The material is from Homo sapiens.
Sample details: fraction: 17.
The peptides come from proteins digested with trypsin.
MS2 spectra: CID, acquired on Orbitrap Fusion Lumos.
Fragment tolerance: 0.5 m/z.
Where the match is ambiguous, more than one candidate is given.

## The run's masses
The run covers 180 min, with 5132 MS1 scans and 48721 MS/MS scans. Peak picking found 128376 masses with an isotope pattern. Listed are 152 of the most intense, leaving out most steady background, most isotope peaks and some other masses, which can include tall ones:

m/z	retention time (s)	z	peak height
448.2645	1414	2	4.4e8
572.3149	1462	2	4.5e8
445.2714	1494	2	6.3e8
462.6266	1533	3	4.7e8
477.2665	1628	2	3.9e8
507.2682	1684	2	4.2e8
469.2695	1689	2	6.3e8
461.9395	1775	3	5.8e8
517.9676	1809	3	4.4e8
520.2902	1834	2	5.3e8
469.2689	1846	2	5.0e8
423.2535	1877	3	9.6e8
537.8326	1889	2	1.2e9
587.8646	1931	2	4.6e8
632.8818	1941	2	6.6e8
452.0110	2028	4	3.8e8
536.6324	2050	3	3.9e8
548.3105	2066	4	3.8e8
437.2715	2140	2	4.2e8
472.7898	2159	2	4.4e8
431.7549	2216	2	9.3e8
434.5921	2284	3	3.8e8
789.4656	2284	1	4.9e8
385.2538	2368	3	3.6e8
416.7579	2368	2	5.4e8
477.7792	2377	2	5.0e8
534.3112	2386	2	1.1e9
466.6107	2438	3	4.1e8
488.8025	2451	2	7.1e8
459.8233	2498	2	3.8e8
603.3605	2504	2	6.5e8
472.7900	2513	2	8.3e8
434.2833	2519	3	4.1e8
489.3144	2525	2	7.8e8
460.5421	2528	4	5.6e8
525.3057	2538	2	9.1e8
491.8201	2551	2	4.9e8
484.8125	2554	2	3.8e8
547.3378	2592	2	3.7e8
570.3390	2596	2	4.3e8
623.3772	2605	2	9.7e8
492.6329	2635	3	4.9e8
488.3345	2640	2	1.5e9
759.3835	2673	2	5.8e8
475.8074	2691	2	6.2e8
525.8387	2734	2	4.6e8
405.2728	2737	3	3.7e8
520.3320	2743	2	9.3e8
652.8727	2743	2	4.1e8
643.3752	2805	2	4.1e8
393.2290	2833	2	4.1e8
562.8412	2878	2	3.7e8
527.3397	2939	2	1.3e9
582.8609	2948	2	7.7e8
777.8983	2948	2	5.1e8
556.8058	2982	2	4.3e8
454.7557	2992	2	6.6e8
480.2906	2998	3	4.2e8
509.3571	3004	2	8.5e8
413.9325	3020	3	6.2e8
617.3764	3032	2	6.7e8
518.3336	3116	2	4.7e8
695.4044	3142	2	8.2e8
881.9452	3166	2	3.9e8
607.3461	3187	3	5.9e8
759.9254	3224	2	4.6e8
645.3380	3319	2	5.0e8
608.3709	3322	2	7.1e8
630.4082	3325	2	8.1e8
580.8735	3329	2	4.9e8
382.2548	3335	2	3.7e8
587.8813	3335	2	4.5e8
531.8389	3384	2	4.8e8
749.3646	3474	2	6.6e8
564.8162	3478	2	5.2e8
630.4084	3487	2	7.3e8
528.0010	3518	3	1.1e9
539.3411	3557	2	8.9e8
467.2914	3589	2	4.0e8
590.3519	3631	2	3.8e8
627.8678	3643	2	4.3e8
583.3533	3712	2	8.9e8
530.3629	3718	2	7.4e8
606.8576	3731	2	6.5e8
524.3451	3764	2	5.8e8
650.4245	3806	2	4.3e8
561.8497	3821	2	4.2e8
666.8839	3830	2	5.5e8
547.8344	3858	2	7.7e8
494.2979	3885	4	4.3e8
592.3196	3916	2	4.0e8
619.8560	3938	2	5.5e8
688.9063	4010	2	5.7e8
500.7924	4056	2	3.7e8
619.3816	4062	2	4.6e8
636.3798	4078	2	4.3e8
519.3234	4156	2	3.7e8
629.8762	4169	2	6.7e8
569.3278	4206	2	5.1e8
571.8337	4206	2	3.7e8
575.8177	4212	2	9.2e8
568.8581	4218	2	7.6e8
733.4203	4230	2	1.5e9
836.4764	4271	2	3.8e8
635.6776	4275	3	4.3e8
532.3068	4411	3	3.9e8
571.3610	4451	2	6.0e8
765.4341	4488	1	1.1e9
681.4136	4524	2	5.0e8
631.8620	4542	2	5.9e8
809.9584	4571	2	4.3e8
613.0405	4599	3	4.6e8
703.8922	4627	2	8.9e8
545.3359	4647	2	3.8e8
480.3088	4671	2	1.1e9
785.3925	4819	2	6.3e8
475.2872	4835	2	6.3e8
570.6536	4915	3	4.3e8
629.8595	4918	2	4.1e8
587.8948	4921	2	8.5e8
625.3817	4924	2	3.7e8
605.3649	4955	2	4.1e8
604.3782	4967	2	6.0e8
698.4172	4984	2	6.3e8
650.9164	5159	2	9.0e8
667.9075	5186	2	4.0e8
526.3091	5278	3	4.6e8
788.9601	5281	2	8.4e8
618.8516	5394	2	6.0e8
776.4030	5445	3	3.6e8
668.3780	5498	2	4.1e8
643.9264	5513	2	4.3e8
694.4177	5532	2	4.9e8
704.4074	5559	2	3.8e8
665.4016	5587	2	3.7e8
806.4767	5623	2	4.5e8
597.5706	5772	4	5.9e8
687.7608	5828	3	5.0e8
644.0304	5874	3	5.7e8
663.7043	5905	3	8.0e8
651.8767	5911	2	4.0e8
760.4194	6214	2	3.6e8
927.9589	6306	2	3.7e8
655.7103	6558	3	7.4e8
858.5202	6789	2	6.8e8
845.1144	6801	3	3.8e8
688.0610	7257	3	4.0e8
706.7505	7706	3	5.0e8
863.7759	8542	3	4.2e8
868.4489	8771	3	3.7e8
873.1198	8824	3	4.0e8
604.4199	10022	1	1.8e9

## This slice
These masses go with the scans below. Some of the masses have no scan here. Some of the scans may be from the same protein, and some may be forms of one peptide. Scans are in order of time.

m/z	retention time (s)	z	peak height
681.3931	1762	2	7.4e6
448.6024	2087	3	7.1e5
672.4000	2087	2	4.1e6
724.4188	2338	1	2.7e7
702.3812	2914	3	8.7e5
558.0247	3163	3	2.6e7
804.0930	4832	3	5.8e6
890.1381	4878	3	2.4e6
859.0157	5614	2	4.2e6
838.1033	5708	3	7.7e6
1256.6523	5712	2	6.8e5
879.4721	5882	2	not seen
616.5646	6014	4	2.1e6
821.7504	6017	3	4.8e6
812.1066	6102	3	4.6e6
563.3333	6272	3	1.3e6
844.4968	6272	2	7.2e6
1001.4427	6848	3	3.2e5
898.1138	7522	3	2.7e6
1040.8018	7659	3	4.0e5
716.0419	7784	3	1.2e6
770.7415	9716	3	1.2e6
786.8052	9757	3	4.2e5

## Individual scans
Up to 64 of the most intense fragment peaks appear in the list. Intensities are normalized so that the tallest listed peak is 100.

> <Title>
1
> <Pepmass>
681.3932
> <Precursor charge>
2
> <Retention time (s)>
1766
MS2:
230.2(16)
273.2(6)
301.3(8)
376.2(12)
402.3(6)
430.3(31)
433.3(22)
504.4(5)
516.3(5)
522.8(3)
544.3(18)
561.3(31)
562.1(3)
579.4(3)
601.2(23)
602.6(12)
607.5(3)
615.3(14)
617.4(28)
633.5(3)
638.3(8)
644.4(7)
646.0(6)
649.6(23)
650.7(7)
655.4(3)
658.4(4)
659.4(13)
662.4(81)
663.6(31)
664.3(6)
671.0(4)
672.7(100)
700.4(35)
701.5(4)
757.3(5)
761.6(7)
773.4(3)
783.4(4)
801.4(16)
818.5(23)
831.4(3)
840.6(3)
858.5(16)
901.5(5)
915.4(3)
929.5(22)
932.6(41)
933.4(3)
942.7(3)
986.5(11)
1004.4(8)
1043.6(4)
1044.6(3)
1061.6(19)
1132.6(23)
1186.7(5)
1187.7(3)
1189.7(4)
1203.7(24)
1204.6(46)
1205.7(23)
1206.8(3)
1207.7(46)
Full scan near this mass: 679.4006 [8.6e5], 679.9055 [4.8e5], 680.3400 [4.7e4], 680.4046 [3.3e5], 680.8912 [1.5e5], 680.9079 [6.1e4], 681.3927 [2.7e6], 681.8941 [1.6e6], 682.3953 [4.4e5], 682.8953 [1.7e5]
Peak identities: 376.2 = y1 +K(tmt), 433.3 = y2 +G, 504.4 = y3 +A, 561.3 = y4 +G, 662.4 = y5 +T, 761.6 = y6 +V, 818.5 = y7 +G, 932.6 = y8 +N, 1061.6 = y9 +E, 301.3 = b1 +(tmt)-A, 430.3 = b2 +E, 544.3 = b3 +N, 601.2 = b4 +G, 700.4 = b5 +V, 801.4 = b6 +T, 858.5 = b7 +G, 929.5 = b8 +A, 986.5 = b9 +G, 644.4 = y5-H2O, 1043.6 = y9-H2O, 783.4 = b6-H2O, 273.2 = a1, 402.3 = a2, 516.3 = a3, 901.5 = a8, 672.7 = precursor-H2O^2, 663.6 = y5 M+1, 701.5 = b5 M+1, 933.4 = y8 M+1
ID: (tmt)-AENGVTGAGK(tmt)
Confidence: 99%
Runners-up: none
Source protein: tRNA-splicing endonuclease subunit Sen54 (TSEN54, Q7Z6J9)

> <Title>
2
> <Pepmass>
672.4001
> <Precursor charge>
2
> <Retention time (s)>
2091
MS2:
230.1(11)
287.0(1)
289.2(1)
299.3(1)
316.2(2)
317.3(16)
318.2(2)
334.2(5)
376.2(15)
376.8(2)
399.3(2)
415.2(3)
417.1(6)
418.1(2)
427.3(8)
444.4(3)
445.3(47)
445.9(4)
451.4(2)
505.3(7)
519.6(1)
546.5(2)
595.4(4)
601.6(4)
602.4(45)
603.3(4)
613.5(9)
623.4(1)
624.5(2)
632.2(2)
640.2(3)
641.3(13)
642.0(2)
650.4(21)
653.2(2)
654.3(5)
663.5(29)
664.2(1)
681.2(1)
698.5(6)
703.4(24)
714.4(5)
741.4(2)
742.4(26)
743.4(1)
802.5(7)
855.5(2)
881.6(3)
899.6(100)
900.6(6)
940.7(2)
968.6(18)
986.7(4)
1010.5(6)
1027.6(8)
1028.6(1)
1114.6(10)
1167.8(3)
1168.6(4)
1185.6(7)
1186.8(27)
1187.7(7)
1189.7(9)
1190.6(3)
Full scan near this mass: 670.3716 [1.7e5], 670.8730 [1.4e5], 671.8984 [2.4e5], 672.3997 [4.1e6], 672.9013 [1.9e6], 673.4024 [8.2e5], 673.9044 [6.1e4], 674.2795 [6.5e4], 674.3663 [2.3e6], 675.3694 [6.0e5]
Peak identities: 376.2 = y1 +K(tmt), 505.3 = y2 +E, 602.4 = y3 +P, 703.4 = y4 +T, 802.5 = y5 +V, 899.6 = y6 +P, 1027.6 = y7 +Q, 317.3 = b1 +(tmt)-S, 445.3 = b2 +Q, 641.3 = b4 +PV, 742.4 = b5 +T, 968.6 = b7 +PE, 881.6 = y6-H2O, 1010.5 = y7-NH3, 427.3 = b2-H2O, 417.1 = a2, 613.5 = a4, 714.4 = a5, 663.5 = precursor-H2O^2, 603.3 = y3 M+1, 743.4 = b5 M+1, 900.6 = y6 M+1, 1028.6 = y7 M+1
ID: (tmt)-SQPVTPEK(tmt)
Confidence: 99%
Runners-up: none
Source protein: Telomeric repeat-binding factor 1 (TERF1, P54274)

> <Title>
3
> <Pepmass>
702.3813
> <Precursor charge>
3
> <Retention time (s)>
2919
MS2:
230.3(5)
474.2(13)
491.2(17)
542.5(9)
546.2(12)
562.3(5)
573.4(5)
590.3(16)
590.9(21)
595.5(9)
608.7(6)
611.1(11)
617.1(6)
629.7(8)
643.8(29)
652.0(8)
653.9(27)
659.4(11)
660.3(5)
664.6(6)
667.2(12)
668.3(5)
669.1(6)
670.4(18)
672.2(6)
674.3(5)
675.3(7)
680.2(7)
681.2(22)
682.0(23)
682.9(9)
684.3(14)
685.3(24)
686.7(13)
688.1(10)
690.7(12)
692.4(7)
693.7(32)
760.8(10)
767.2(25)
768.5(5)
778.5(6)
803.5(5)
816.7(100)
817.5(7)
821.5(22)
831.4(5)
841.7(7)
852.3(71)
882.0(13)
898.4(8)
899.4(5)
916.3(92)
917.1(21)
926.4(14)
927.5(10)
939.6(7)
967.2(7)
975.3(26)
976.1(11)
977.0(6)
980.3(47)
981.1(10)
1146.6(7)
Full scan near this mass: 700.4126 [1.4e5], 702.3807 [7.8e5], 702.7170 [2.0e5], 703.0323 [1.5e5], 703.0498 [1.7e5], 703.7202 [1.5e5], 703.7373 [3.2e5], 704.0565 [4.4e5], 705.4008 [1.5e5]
Peak identities: 474.2 = y4, 573.4 = y5 +V, 926.4 = y8 +PQQ, 882.0 = y16^2, 684.3 = b4, 491.2 = b7^2 +APE, 590.3 = b9^2 +PT, 767.2 = b12^2 +PQQ, 816.7 = b13^2 +V, 916.3 = b15^2 +AQ, 980.3 = b16^2 +Q, 693.7 = b11-H2O^2, 852.3 = b14^2 or b6, 927.5 = y8 M+1
ID: (tmt)-LANRAPEPTPQQVAQQQ
Confidence: 99%
Runners-up: none
Source protein: Chromodomain-helicase-DNA-binding protein 4 (CHD4, Q14839)

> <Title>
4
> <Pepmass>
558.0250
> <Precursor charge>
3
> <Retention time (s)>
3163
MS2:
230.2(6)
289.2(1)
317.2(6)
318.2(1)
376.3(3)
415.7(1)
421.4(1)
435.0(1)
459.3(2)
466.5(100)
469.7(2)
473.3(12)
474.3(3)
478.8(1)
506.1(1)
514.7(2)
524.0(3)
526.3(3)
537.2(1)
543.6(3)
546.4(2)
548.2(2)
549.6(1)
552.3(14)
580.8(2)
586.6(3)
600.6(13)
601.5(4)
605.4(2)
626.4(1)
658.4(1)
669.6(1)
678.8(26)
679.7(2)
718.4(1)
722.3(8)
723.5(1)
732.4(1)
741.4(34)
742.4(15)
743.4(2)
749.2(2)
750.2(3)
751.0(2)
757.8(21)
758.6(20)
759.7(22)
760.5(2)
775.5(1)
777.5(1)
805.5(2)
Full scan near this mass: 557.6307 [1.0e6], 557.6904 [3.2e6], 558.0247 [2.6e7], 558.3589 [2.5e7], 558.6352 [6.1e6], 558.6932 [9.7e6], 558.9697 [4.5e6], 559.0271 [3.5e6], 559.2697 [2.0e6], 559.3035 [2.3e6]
Peak identities: 376.3 = y1 +K(tmt), 473.3 = y2 +P, 466.5 = y4^2 +TK(tmt), 524.0 = y5^2 +D, 678.8 = y8^2 +PVL, 317.2 = b1 +(tmt)-S, 741.4 = b5, 600.6 = b7^2 +TK(tmt), 552.3 = precursor-H2O^3, 474.3 = y2 M+1, 742.4 = b5 M+1
ID: (tmt)-SPVLDTK(tmt)PK(tmt)
Confidence: 99%
Runners-up: none
Source protein: Chloride channel CLIC-like protein 1 (CLCC1, Q96S66)

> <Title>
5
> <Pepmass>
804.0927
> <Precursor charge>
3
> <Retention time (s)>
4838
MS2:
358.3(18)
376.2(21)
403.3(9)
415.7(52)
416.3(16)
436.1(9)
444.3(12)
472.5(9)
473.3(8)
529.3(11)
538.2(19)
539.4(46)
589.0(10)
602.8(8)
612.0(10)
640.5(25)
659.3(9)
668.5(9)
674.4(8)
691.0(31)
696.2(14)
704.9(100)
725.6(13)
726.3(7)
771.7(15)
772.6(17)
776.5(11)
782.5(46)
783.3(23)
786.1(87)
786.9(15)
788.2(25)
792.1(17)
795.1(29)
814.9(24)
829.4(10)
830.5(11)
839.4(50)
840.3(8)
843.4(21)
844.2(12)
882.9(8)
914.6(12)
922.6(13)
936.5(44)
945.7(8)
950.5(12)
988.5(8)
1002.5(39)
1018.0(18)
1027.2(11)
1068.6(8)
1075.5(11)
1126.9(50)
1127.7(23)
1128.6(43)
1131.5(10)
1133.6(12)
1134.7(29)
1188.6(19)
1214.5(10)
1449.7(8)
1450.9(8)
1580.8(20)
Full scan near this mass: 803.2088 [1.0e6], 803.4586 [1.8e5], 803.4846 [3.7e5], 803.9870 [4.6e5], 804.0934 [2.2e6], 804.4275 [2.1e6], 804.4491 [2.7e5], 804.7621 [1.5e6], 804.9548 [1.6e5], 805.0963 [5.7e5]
Peak identities: 376.2 = y1 +K(tmt), 539.4 = y2 +Y, 782.5 = y4 +GW, 839.4 = y5 +G, 1002.5 = y6 +Y, 1131.5 = y7 +E, 1188.6 = y8 +G, 668.5 = y9^2 +F, 1580.8 = y12 +GTS, 1027.2 = y14^2 +K(tmt)D, 830.5 = b3 +(tmt)-QK(tmt)D, 415.7 = b3^2, 444.3 = b4^2 +G, 988.5 = b5 +T, 1075.5 = b6 +S, 538.2 = b6^2, 612.0 = b7^2 +F, 640.5 = b8^2 +G, 704.9 = b9^2 +E, 786.1 = b10^2 +Y, 814.9 = b11^2 +G, 843.4 = b12^2 +G, 936.5 = b13^2 +W, 659.3 = y9-H2O^2, 602.8 = b7-H2O^2, 1018.0 = b14^2 or y14-H2O^2, 783.3 = y4 M+1, 840.3 = y5 M+1
ID: (tmt)-QK(tmt)DGTSFGEYGGWYK(tmt)
Confidence: 99%
Runners-up: none
Source protein: Kinesin light chain 1 (KLC1, Q07866)

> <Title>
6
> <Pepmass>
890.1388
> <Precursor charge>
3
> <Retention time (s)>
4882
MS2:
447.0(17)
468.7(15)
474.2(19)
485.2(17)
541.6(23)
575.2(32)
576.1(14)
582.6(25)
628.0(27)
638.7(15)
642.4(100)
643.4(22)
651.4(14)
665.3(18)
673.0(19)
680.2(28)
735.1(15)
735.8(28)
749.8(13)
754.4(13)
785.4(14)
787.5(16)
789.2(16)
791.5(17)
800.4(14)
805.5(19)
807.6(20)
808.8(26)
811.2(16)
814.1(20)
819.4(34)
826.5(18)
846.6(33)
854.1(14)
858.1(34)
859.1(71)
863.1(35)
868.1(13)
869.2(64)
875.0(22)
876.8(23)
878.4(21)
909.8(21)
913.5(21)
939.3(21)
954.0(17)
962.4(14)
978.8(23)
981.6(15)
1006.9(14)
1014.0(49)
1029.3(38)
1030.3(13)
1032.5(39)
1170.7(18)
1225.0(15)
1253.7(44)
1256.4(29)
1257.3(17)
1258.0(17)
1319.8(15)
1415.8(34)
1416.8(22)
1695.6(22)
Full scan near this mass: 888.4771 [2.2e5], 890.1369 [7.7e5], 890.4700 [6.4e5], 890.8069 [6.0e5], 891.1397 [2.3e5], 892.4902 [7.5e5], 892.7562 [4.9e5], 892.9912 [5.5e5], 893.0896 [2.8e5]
Peak identities: 826.5 = y7, 913.5 = y8 +S, 1415.8 = y12, 858.1 = y16^2, 1253.7 = b10, 749.8 = b12^2 +PF, 814.1 = b13^2 +E, 878.4 = b14^2 +E, 978.8 = b16^2 +SL, 735.1 = y13-H2O^2, 642.4 = y5 or b3, 1014.0 = y19^2 or b17^2, 1416.8 = y12 M+1
ID: (tmt)-RQQQLAGNGAPFEESLAPLQER
Confidence: 90%
Runners-up: none
Source protein: Signal transducer and activator of transcription 6 (STAT6, P42226)

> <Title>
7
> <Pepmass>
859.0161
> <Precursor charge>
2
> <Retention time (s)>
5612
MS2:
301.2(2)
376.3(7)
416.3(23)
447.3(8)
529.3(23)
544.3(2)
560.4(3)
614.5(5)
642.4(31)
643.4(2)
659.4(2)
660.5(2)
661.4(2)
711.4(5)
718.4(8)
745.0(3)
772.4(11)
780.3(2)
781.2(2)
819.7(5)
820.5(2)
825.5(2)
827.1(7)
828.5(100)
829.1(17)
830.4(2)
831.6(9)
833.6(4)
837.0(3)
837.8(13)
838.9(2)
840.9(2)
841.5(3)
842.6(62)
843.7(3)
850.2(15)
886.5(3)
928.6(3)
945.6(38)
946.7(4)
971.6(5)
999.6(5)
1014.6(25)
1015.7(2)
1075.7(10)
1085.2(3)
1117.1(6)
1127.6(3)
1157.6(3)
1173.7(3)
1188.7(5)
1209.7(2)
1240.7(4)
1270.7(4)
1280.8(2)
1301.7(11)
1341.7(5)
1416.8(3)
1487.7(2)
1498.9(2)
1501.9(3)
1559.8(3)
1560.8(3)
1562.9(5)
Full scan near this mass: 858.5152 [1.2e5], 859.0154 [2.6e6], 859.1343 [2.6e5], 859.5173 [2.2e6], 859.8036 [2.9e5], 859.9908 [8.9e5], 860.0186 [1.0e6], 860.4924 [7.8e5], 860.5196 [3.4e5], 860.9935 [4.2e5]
Peak identities: 376.3 = y1 +K(tmt), 1173.7 = y9, 1416.8 = y11 +QD, 301.2 = b1 +(tmt)-A, 544.3 = b3 +QD, 841.5 = b6 +LAL, 928.6 = b7 +S, 1240.7 = b10 +LAQ, 1341.7 = b11 +T, 772.4 = y5-NH3, 971.6 = y7-H2O, 1270.7 = y10-H2O, 711.4 = b5-NH3, 850.2 = precursor-H2O^2
ID: (tmt)-AQDLALSLAQTK(tmt)
Confidence: 70%
Runners-up: none
Source protein: Centrosome-associated protein CEP250 (CEP250, Q9BV73), if the peptide is right

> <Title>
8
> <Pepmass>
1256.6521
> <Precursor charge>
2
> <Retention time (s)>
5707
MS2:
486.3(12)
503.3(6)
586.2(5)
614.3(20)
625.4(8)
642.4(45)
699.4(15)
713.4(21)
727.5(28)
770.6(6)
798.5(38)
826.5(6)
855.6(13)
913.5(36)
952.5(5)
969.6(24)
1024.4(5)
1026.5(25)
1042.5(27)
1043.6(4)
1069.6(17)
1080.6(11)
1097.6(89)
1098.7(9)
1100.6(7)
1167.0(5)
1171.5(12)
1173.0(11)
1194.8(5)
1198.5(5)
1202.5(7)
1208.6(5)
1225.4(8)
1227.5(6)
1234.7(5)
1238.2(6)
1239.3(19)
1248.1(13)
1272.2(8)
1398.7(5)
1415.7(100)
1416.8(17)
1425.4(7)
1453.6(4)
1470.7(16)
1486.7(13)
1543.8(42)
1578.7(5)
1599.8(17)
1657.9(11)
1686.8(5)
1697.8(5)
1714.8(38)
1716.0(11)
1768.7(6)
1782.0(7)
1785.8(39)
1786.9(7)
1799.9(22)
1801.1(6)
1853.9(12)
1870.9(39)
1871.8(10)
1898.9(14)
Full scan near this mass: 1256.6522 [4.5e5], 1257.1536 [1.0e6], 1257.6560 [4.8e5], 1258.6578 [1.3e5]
Against scan 6, this peptide measures about 156.10 Da lighter. Shared peaks include scan 6's y7, y8 and y12. Moved by the same mass: that scan's b10 to 1097.6 (b9 here).
Peak identities: 642.4 = y5, 713.4 = y6 +A, 826.5 = y7 +L, 913.5 = y8 +S, 1042.5 = y9 +E, 1171.5 = y10 +E, 1415.7 = y12 +PF, 1486.7 = y13 +A, 1543.8 = y14 +G, 1657.9 = y15 +N, 1714.8 = y16 +G, 1785.8 = y17 +A, 1898.9 = y18 +L, 486.3 = b2 +(tmt)-QQ, 614.3 = b3 +Q, 727.5 = b4 +L, 798.5 = b5 +A, 855.6 = b6 +G, 969.6 = b7 +N, 1026.5 = b8 +G, 1097.6 = b9 +A, 1470.7 = b12 +PFE, 1599.8 = b13 +E, 1686.8 = b14 +S, 1799.9 = b15 +L, 1870.9 = b16 +A, 625.4 = y5-NH3, 1398.7 = y12-NH3, 1697.8 = y16-NH3, 952.5 = b7-NH3, 1080.6 = b9-NH3, 1453.6 = b12-NH3, 1782.0 = b15-H2O, 1853.9 = b16-NH3, 699.4 = a4, 770.6 = a5, 1069.6 = a9, 1043.6 = y9 M+1, 1098.7 = b9 M+1, 1416.8 = y12 M+1, 1716.0 = y16 M+1, 1786.9 = y17 M+1, 1801.1 = b15 M+1, 1871.8 = b16 M+1
ID: (tmt)-QQQLAGNGAPFEESLAPLQER
Confidence: 99%
Runners-up: none
Source protein: Signal transducer and activator of transcription 6 (STAT6, P42226)

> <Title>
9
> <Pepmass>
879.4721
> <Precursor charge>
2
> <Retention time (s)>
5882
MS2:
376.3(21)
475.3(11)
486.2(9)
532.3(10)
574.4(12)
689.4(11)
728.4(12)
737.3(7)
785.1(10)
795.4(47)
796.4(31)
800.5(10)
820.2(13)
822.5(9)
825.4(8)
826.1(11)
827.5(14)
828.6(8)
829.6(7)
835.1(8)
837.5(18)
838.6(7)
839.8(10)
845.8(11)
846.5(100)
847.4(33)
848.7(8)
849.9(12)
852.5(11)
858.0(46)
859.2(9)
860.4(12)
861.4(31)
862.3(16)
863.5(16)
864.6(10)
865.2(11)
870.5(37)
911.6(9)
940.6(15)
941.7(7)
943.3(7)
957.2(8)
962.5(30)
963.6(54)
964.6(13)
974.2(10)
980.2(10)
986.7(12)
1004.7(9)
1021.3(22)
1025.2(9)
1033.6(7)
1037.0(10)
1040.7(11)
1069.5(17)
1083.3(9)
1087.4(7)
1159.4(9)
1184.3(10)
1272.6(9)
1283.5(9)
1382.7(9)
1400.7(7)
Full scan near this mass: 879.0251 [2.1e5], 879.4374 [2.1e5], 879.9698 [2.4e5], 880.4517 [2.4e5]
Peak identities: 689.4 = y5, 1159.4 = y9, 1272.6 = y10 +L, 1400.7 = y11 +Q, 486.2 = b2 +(tmt)-QQ, 728.4 = b4 +LE, 827.5 = b5 +V, 940.6 = b6 +L, 1069.5 = b7 +E, 1382.7 = y11-H2O, 870.5 = precursor-H2O^2, 828.6 = b5 M+1, 941.7 = b6 M+1
ID: (tmt)-QQLEVLEQEAWR
Confidence: 90%
Runners-up: none
Source protein: Centrosome-associated protein CEP250 (CEP250, Q9BV73)

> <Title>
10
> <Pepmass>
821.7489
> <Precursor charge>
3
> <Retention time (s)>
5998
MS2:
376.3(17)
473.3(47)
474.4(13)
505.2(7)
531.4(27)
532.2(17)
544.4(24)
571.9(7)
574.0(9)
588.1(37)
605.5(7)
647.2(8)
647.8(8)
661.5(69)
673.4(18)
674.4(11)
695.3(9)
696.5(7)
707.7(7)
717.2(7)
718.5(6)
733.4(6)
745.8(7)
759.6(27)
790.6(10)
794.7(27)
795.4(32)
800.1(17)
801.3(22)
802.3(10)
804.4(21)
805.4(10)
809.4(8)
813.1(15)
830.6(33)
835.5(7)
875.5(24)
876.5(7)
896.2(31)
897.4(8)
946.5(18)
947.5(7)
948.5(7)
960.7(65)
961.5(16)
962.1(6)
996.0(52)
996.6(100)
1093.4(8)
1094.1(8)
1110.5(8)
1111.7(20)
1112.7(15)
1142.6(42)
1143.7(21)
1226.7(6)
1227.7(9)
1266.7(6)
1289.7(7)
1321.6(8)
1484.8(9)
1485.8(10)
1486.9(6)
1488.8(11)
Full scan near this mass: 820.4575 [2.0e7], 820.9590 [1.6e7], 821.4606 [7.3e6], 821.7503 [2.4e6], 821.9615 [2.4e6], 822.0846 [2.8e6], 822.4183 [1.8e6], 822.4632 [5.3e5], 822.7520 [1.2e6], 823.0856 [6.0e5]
Peak identities: 376.3 = y1 +K(tmt), 473.3 = y2 +P, 544.4 = y3 +A, 673.4 = y4 +E, 804.4 = y5 +M, 875.5 = y6 +A, 946.5 = y7 +A, 1142.6 = y9 +PV, 571.9 = y9^2, 1289.7 = y10 +F, 801.3 = b4, 531.4 = b6^2 +PY, 588.1 = b7^2 +L, 1321.6 = b8 +F, 661.5 = b8^2, 759.6 = b10^2 +PV, 830.6 = b12^2 +AA, 896.2 = b13^2 +M, 960.7 = b14^2 +E, 996.0 = b15^2 +A, 948.5 = y15-H2O^2, 647.2 = b3-NH3, 474.4 = y2 M+1, 802.3 = b4 M+1, 805.4 = y5 M+1, 876.5 = y6 M+1, 947.5 = y7 M+1, 1143.7 = y9 M+1
ID: (tmt)-C(cam)C(cam)NHPYLFPVAAMEAPK(tmt)
Confidence: 99%
Runners-up: none
Source protein: Chromodomain-helicase-DNA-binding protein 4 (CHD4, Q14839)

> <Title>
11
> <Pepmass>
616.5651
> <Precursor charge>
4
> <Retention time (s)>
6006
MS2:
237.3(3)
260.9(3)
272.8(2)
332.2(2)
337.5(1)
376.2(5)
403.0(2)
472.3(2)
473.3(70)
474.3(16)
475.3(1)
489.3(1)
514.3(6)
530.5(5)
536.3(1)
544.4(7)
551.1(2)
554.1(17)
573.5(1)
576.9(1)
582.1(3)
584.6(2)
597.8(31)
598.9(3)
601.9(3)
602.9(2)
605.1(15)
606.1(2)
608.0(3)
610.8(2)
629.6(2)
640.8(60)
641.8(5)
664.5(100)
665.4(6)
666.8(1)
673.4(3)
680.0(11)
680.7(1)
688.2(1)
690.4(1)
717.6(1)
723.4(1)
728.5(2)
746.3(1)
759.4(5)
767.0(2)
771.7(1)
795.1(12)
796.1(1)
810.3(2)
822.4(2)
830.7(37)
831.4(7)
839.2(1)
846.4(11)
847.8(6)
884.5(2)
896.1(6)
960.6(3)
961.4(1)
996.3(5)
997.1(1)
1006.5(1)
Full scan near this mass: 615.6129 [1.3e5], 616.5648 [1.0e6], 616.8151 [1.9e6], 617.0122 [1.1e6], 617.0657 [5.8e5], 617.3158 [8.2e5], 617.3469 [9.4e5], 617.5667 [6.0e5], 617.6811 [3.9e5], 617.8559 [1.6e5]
The same neutral mass as scan 10, in a different charge state and at about the same time. Recurring here: scan 10's b12^2, b13^2, b14^2, b15^2, y1, y2, y3 and y4.
Peak identities: 376.2 = y1 +K(tmt), 473.3 = y2 +P, 237.3 = y2^2, 544.4 = y3 +A, 673.4 = y4 +E, 664.5 = b3 +(tmt)-C(cam)C(cam)N, 759.4 = b10^2, 795.1 = b11^2 +A, 830.7 = b12^2 +A, 896.1 = b13^2 +M, 960.6 = b14^2 +E, 996.3 = b15^2 +A, 474.3 = y2 M+1, 665.4 = b3 M+1
ID: (tmt)-C(cam)C(cam)NHPYLFPVAAMEAPK(tmt)
Confidence: 99%
Runners-up: none
Source protein: Chromodomain-helicase-DNA-binding protein 4 (CHD4, Q14839)

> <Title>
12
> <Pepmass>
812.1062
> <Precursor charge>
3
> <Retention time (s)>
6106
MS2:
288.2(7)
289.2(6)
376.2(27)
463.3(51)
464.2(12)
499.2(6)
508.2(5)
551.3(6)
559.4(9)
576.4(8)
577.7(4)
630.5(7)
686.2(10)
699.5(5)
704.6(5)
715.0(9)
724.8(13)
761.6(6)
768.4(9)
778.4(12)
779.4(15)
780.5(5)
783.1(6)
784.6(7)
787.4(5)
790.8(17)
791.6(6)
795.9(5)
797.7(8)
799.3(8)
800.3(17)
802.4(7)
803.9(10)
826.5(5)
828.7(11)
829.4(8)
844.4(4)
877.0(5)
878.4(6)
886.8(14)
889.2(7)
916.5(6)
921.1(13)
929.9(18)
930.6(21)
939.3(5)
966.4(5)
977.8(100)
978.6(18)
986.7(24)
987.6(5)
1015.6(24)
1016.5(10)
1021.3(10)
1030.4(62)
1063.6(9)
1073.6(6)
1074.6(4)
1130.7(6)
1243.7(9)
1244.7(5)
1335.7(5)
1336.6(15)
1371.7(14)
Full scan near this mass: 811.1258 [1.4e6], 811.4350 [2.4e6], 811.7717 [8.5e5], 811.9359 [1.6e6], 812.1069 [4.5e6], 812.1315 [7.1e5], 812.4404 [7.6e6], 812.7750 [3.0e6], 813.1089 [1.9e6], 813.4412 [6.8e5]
Peak identities: 376.2 = y1 +K(tmt), 463.3 = y2 +S, 576.4 = y3 +L, 778.4 = y5 +DS, 1063.6 = y8 +GEV, 559.4 = b3 +(tmt)-DTL, 916.5 = b7, 1015.6 = b8 +V, 1130.7 = b9 +D, 1243.7 = b10 +L, 1371.7 = b11 +Q, 686.2 = b11^2, 715.0 = b12^2 +G, 779.4 = b13^2 +E, 828.7 = b14^2 +V, 886.8 = b15^2 +D, 1030.4 = b18^2 +SLS, 921.1 = b16-H2O^2, 977.8 = b17-H2O^2, 986.7 = b17^2 or y17-NH3^2, 464.2 = y2 M+1, 1016.5 = b8 M+1, 1244.7 = b10 M+1
ID: (tmt)-DTLAGQTVDLQGEVDSLSK(tmt)
Confidence: 99%
Runners-up: none
Source protein: Centrosome-associated protein CEP250 (CEP250, Q9BV73)

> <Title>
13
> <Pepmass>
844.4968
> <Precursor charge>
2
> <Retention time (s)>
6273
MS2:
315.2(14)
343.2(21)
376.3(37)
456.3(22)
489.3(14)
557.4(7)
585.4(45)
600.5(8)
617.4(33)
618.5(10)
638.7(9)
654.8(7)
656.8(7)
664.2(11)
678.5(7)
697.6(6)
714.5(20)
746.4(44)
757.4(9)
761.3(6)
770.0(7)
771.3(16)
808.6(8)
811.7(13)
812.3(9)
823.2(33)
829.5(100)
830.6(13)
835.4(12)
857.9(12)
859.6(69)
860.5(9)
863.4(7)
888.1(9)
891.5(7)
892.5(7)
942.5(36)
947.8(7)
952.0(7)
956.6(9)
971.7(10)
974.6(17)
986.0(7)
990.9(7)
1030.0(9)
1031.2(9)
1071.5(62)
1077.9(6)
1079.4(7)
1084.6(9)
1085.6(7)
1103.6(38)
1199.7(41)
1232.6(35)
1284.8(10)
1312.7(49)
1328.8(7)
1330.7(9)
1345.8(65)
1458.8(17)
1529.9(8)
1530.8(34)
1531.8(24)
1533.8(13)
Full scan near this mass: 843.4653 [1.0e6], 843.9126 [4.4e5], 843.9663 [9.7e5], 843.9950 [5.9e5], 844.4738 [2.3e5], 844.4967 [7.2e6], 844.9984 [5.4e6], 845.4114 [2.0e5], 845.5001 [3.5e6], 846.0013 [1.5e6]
Peak identities: 376.3 = y1 +K(tmt), 489.3 = y2 +I, 617.4 = y3 +Q, 746.4 = y4 +E, 859.6 = y5 +L, 974.6 = y6 +D, 1103.6 = y7 +E, 1232.6 = y8 +E, 1345.8 = y9 +L, 343.2 = b1 +(tmt)-I, 456.3 = b2 +L, 585.4 = b3 +E, 714.5 = b4 +E, 829.5 = b5 +D, 942.5 = b6 +L, 1071.5 = b7 +E, 1199.7 = b8 +Q, 1312.7 = b9 +I, 956.6 = y6-H2O, 1328.8 = y9-NH3, 315.2 = a1, 557.4 = a3, 835.4 = precursor-H2O^2, 618.5 = y3 M+1, 830.6 = b5 M+1, 860.5 = y5 M+1
ID: (tmt)-ILEEDLEQIK(tmt)
Confidence: 99%
Runners-up: none
Source protein: Centrosome-associated protein CEP250 (CEP250, Q9BV73)

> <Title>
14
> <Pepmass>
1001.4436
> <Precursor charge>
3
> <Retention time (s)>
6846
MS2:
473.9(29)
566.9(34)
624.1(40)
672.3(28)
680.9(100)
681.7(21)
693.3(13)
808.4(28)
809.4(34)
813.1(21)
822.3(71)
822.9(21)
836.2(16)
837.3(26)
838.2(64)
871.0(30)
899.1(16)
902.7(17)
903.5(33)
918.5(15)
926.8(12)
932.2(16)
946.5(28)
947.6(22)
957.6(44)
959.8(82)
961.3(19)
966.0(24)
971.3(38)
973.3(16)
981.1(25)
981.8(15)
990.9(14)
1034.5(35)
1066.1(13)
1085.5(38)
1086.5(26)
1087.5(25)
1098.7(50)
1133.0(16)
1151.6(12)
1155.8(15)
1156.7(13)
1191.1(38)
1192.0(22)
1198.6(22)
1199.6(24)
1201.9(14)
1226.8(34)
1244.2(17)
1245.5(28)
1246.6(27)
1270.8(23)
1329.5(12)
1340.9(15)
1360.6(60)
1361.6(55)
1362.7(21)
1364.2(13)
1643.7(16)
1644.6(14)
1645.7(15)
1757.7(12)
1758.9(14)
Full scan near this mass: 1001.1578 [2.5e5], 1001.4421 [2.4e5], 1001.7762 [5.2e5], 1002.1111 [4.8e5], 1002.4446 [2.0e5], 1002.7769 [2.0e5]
Peak identities: 693.3 = y7, 808.4 = y8 +D, 971.3 = y9 +Y, 1085.5 = y10 +N, 1198.6 = y11 +L, 1329.5 = y12 +M, 822.3 = y15^2 +PTD, 1757.7 = y16 +D, 1201.9 = y21^2, 946.5 = b6, 473.9 = b6^2, 566.9 = b7^2 +W, 1245.5 = b8 +I, 1360.6 = b9 +D, 680.9 = b9^2, 837.3 = b12^2 +PTD, 959.8 = b14^2 +ML, 1155.8 = b17^2 +NYD, 1191.1 = b18^2 +A, 1226.8 = b19^2 +A, 813.1 = y15-H2O^2, 947.6 = b6 M+1, 1246.6 = b8 M+1, 1361.6 = b9 M+1
ID: (tmt)-YAHDDDWIDPTDMLNYDAASGTMR
Confidence: 99%
Runners-up: none
Source protein: Chloride channel CLIC-like protein 1 (CLCC1, Q96S66)

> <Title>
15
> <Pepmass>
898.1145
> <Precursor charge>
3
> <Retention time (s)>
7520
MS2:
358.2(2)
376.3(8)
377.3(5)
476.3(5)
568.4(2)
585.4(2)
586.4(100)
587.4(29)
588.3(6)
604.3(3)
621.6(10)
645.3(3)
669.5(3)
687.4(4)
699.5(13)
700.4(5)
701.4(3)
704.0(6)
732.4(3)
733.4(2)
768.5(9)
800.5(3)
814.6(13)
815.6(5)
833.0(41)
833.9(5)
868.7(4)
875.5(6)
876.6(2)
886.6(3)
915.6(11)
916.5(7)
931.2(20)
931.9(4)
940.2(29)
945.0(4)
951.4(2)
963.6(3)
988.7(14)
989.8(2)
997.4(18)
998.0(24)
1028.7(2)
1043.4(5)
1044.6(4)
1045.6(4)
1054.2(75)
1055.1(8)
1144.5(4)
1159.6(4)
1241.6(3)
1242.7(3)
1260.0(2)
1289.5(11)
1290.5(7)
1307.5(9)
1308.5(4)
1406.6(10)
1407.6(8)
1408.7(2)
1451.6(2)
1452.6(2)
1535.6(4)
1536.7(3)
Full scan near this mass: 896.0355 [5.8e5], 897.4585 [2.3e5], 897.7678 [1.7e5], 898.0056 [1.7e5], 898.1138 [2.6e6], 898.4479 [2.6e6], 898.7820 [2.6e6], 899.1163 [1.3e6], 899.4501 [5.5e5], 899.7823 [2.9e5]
Peak identities: 376.3 = y1 +K(tmt), 586.4 = y3 +PI, 699.5 = y4 +L, 814.6 = y5 +D, 915.6 = y6 +T, 1028.7 = y7 +I, 476.3 = b2 +(tmt)-M(ox)V, 604.3 = b3 +Q, 732.4 = b4 +Q, 1043.4 = b6 +C(triox)C(cam), 1144.5 = b7 +T, 1307.5 = b8 +Y, 1406.6 = b9 +V, 704.0 = b9^2, 1535.6 = b10 +E, 768.5 = b10^2, 833.0 = b11^2 +E, 940.2 = b13^2 +IT, 997.4 = b14^2 +D, 1054.2 = b15^2 +L, 568.4 = y3-H2O, 1289.5 = b8-H2O, 988.7 = b14-H2O^2, 587.4 = y3 M+1, 700.4 = y4 M+1, 815.6 = y5 M+1, 916.5 = y6 M+1, 1308.5 = b8 M+1, 1407.6 = b9 M+1, 1536.7 = b10 M+1
ID: (tmt)-M(ox)VQQC(triox)C(cam)TYVEEITDLPIK(tmt)
Confidence: 90%
Runners-up: none
Source protein: 26S proteasome non-ATPase regulatory subunit 12 (PSMD12, O00232)

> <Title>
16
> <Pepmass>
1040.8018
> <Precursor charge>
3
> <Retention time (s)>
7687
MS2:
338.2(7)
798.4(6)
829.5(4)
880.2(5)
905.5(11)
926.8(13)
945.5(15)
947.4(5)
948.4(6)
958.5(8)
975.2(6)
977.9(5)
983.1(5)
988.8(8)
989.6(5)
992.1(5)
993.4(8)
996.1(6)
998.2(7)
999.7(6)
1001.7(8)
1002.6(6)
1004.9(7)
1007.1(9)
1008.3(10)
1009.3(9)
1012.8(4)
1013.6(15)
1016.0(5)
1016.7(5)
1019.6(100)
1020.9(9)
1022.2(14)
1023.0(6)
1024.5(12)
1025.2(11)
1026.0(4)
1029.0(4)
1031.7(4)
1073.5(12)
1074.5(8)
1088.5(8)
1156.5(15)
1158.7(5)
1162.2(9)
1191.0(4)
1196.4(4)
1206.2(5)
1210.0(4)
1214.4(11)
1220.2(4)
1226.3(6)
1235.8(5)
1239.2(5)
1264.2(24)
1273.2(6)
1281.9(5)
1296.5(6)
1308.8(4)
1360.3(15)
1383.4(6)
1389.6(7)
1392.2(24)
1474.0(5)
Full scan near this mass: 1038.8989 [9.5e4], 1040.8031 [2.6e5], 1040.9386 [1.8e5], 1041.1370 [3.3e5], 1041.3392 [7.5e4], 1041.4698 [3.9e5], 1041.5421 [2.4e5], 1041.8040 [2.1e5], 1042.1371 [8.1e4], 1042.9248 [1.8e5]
Peak identities: 338.2 = y2 +YR, 798.4 = y6, 945.5 = y7 +F, 1296.5 = y10 +DHV, 1024.5 = y16^2, 829.5 = b6, 958.5 = b7 +E, 1073.5 = b8 +D, 1088.5 = b17^2, 1162.2 = b18^2 +F, 1392.2 = b22^2, 1074.5 = b8 M+1
ID: (tmt)-SSAQLLEDW(kyn)GM(ox)EDIDHVFSEEDYR
Confidence: 35%
Runners-up: none
Source protein: Chromodomain-helicase-DNA-binding protein 4 (CHD4, Q14839), if the peptide is right

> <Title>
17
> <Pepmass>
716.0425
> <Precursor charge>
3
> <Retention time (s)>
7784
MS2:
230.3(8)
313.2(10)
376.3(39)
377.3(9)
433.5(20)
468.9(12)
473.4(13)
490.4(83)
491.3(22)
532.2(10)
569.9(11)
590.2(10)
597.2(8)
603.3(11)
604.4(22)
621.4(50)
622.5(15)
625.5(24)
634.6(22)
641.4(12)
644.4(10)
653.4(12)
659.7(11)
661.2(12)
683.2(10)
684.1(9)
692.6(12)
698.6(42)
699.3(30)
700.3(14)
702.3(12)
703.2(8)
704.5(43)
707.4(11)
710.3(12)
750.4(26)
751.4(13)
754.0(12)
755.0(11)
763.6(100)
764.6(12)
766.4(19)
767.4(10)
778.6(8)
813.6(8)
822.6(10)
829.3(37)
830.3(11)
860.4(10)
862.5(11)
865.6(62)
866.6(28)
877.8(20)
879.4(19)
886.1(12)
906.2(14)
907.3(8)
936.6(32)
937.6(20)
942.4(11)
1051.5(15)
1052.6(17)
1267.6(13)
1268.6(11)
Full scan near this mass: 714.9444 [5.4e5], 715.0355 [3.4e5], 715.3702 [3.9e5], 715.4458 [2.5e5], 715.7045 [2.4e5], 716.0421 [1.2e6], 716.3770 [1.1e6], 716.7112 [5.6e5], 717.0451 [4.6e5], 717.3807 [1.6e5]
Peak identities: 376.3 = y1 +K(tmt), 621.4 = y3 +MN, 750.4 = y4 +E, 879.4 = y5 +E, 641.4 = y9^2, 653.4 = b3 +(tmt)-IFY, 766.4 = b4 +L, 865.6 = b5 +V, 936.6 = b6 +A, 1051.5 = b7 +D, 569.9 = b8^2 +S, 1267.6 = b9 +E, 634.6 = b9^2, 698.6 = b10^2 +E, 763.6 = b11^2 +E, 886.1 = b13^2 +MN, 604.4 = y3-NH3, 490.4 = y2 or b2, 625.5 = b9-H2O^2 or a3, 829.3 = y12^2 or b12^2, 710.3 = precursor-H2O^3, 377.3 = y1 M+1, 622.5 = y3 M+1, 751.4 = y4 M+1, 767.4 = b4 M+1, 866.6 = b5 M+1, 937.6 = b6 M+1, 1268.6 = b9 M+1
ID: (tmt)-IFYLVADSEEEMNK(tmt)
Confidence: 99%
Runners-up: none
Source protein: GRB2-associated-binding protein 1 (GAB1, Q13480)

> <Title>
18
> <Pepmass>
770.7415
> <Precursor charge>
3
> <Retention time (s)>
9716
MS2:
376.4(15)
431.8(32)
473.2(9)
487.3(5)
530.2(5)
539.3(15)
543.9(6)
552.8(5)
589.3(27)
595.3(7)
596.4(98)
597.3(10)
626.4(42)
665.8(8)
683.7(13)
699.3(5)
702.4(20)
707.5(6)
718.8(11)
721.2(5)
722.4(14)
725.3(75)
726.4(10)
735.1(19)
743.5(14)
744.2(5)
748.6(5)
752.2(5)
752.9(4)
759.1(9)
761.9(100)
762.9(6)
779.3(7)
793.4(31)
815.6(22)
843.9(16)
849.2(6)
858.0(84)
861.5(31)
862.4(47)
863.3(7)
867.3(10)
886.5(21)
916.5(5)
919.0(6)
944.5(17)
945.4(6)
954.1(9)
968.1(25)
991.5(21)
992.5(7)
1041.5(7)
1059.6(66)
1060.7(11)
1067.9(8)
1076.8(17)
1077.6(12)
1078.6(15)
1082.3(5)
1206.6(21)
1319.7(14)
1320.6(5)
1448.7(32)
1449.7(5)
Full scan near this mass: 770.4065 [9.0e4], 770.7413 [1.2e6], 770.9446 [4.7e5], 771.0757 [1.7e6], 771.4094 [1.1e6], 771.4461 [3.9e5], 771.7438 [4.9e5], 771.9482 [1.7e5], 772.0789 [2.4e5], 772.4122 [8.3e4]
Peak identities: 376.4 = y1 +K(tmt), 539.3 = y2 +Y, 596.4 = y3 +G, 725.3 = y4 +E, 862.4 = y5 +H, 431.8 = y5^2, 991.5 = y6 +E, 552.8 = y7^2 +L, 626.4 = y8^2 +F, 683.7 = y9^2 +D, 748.6 = y10^2 +E, 861.5 = y12^2 +LL, 919.0 = y13^2 +D, 589.3 = b3 +(tmt)-MLD, 702.4 = b4 +L, 815.6 = b5 +L, 944.5 = b6 +E, 1059.6 = b7 +D, 530.2 = b7^2, 1206.6 = b8 +F, 1319.7 = b9 +L, 1448.7 = b10 +E, 793.4 = b11^2 +H, 858.0 = b12^2 +E, 886.5 = b13^2 +G, 968.1 = b14^2 +Y, 543.9 = y7-H2O^2, 1041.5 = b7-H2O, 916.5 = a6, 597.3 = y3 M+1, 726.4 = y4 M+1, 863.3 = y5 M+1, 945.4 = b6 M+1, 992.5 = y6 M+1, 1060.7 = b7 M+1, 1320.6 = b9 M+1, 1449.7 = b10 M+1
ID: (tmt)-MLDLLEDFLEHEGYK(tmt)
Confidence: 99%
Runners-up: none
Source protein: Chromodomain-helicase-DNA-binding protein 4 (CHD4, Q14839)

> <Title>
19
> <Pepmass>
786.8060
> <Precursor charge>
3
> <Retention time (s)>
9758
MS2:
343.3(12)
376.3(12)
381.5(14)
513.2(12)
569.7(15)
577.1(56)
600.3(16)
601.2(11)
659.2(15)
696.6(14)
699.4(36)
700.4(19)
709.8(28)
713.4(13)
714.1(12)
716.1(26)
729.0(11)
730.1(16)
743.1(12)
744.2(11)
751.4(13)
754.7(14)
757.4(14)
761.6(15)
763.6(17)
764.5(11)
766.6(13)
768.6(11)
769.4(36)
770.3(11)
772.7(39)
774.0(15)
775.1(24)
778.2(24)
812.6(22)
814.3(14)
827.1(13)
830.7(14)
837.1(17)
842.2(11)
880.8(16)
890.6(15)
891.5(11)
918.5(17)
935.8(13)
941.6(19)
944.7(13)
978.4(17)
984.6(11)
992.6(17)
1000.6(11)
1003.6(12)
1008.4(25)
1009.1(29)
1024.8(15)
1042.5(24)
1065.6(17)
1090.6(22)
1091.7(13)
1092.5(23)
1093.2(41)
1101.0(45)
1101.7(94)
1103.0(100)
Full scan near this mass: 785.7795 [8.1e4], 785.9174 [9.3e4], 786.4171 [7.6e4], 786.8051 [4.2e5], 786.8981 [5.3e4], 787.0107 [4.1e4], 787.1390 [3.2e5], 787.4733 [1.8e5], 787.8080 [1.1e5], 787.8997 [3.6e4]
Peak identities: 761.6 = y4, 890.6 = y5 +E, 1003.6 = y6 +L, 1090.6 = y7 +S, 659.2 = y9^2 +LL, 774.0 = y11^2 +ET, 830.7 = y12^2 +I, 944.7 = y14^2 +EV, 343.3 = b1 +(tmt)-L, 600.3 = b3 +QE, 699.4 = b4 +V, 941.6 = b6 +IE, 1042.5 = b7 or b14^2, 700.4 = b4 M+1, 891.5 = y5 M+1, 1091.7 = y7 M+1
ID: (tmt)-LQEVIETLLSLEK(tmt)QTR
Confidence: 99%
Runners-up: none
Source protein: 26S proteasome non-ATPase regulatory subunit 12 (PSMD12, O00232)

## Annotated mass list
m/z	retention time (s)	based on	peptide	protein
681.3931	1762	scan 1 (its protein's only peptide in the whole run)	(tmt)-AENGVTGAGK(tmt)	TSEN54 (rests on one peptide)
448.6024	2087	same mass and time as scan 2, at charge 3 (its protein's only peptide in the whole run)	(tmt)-SQPVTPEK(tmt)	TERF1 (rests on one peptide)
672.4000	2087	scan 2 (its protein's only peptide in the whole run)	(tmt)-SQPVTPEK(tmt)	TERF1 (rests on one peptide)
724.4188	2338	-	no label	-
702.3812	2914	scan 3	(tmt)-LANRAPEPTPQQVAQQQ	CHD4
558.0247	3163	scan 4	(tmt)-SPVLDTK(tmt)PK(tmt)	CLCC1
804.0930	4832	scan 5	(tmt)-QK(tmt)DGTSFGEYGGWYK(tmt)	KLC1
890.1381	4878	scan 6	(tmt)-RQQQLAGNGAPFEESLAPLQER	STAT6
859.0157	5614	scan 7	(tmt)-AQDLALSLAQTK(tmt) (uncertain)	CEP250, if the peptide is right
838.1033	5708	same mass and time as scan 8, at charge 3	(tmt)-QQQLAGNGAPFEESLAPLQER	STAT6
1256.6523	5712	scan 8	(tmt)-QQQLAGNGAPFEESLAPLQER	STAT6
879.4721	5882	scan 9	(tmt)-QQLEVLEQEAWR	CEP250
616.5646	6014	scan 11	(tmt)-C(cam)C(cam)NHPYLFPVAAMEAPK(tmt)	CHD4
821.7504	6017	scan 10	(tmt)-C(cam)C(cam)NHPYLFPVAAMEAPK(tmt)	CHD4
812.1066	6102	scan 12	(tmt)-DTLAGQTVDLQGEVDSLSK(tmt)	CEP250
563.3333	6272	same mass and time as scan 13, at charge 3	(tmt)-ILEEDLEQIK(tmt)	CEP250
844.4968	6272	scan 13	(tmt)-ILEEDLEQIK(tmt)	CEP250
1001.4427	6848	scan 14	(tmt)-YAHDDDWIDPTDMLNYDAASGTMR	CLCC1
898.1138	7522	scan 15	(tmt)-M(ox)VQQC(triox)C(cam)TYVEEITDLPIK(tmt)	PSMD12
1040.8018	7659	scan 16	(tmt)-SSAQLLEDW(kyn)GM(ox)EDIDHVFSEEDYR (only a guess)	CHD4, if the peptide is right
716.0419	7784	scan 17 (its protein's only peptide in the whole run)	(tmt)-IFYLVADSEEEMNK(tmt)	GAB1 (rests on one peptide)
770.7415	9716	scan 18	(tmt)-MLDLLEDFLEHEGYK(tmt)	CHD4
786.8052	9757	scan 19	(tmt)-LQEVIETLLSLEK(tmt)QTR	PSMD12

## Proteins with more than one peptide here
- Scans 3, 10, 11 and 18: 3 peptides of Chromodomain-helicase-DNA-binding protein 4 (CHD4, Q14839). These scans cover residues 1018-1034, 1078-1092 and 1896-1912 of its 1912 residues. Scan 16 may belong here too.
- Scans 4 and 14: 2 peptides of Chloride channel CLIC-like protein 1 (CLCC1, Q96S66). These scans cover residues 17-40 and 464-472 of its 551 residues.
- Scans 6 and 8: 2 peptides of Signal transducer and activator of transcription 6 (STAT6, P42226). These scans cover residues 206-227 of its 847 residues.
- Scans 9, 12 and 13: 3 peptides of Centrosome-associated protein CEP250 (CEP250, Q9BV73). These scans cover residues 445-463, 477-488 and 1680-1689 of its 2442 residues. Scan 7 may belong here too.
- Scans 15 and 19: 2 peptides of 26S proteasome non-ATPase regulatory subunit 12 (PSMD12, O00232). These scans cover residues 40-55 and 104-121 of its 456 residues.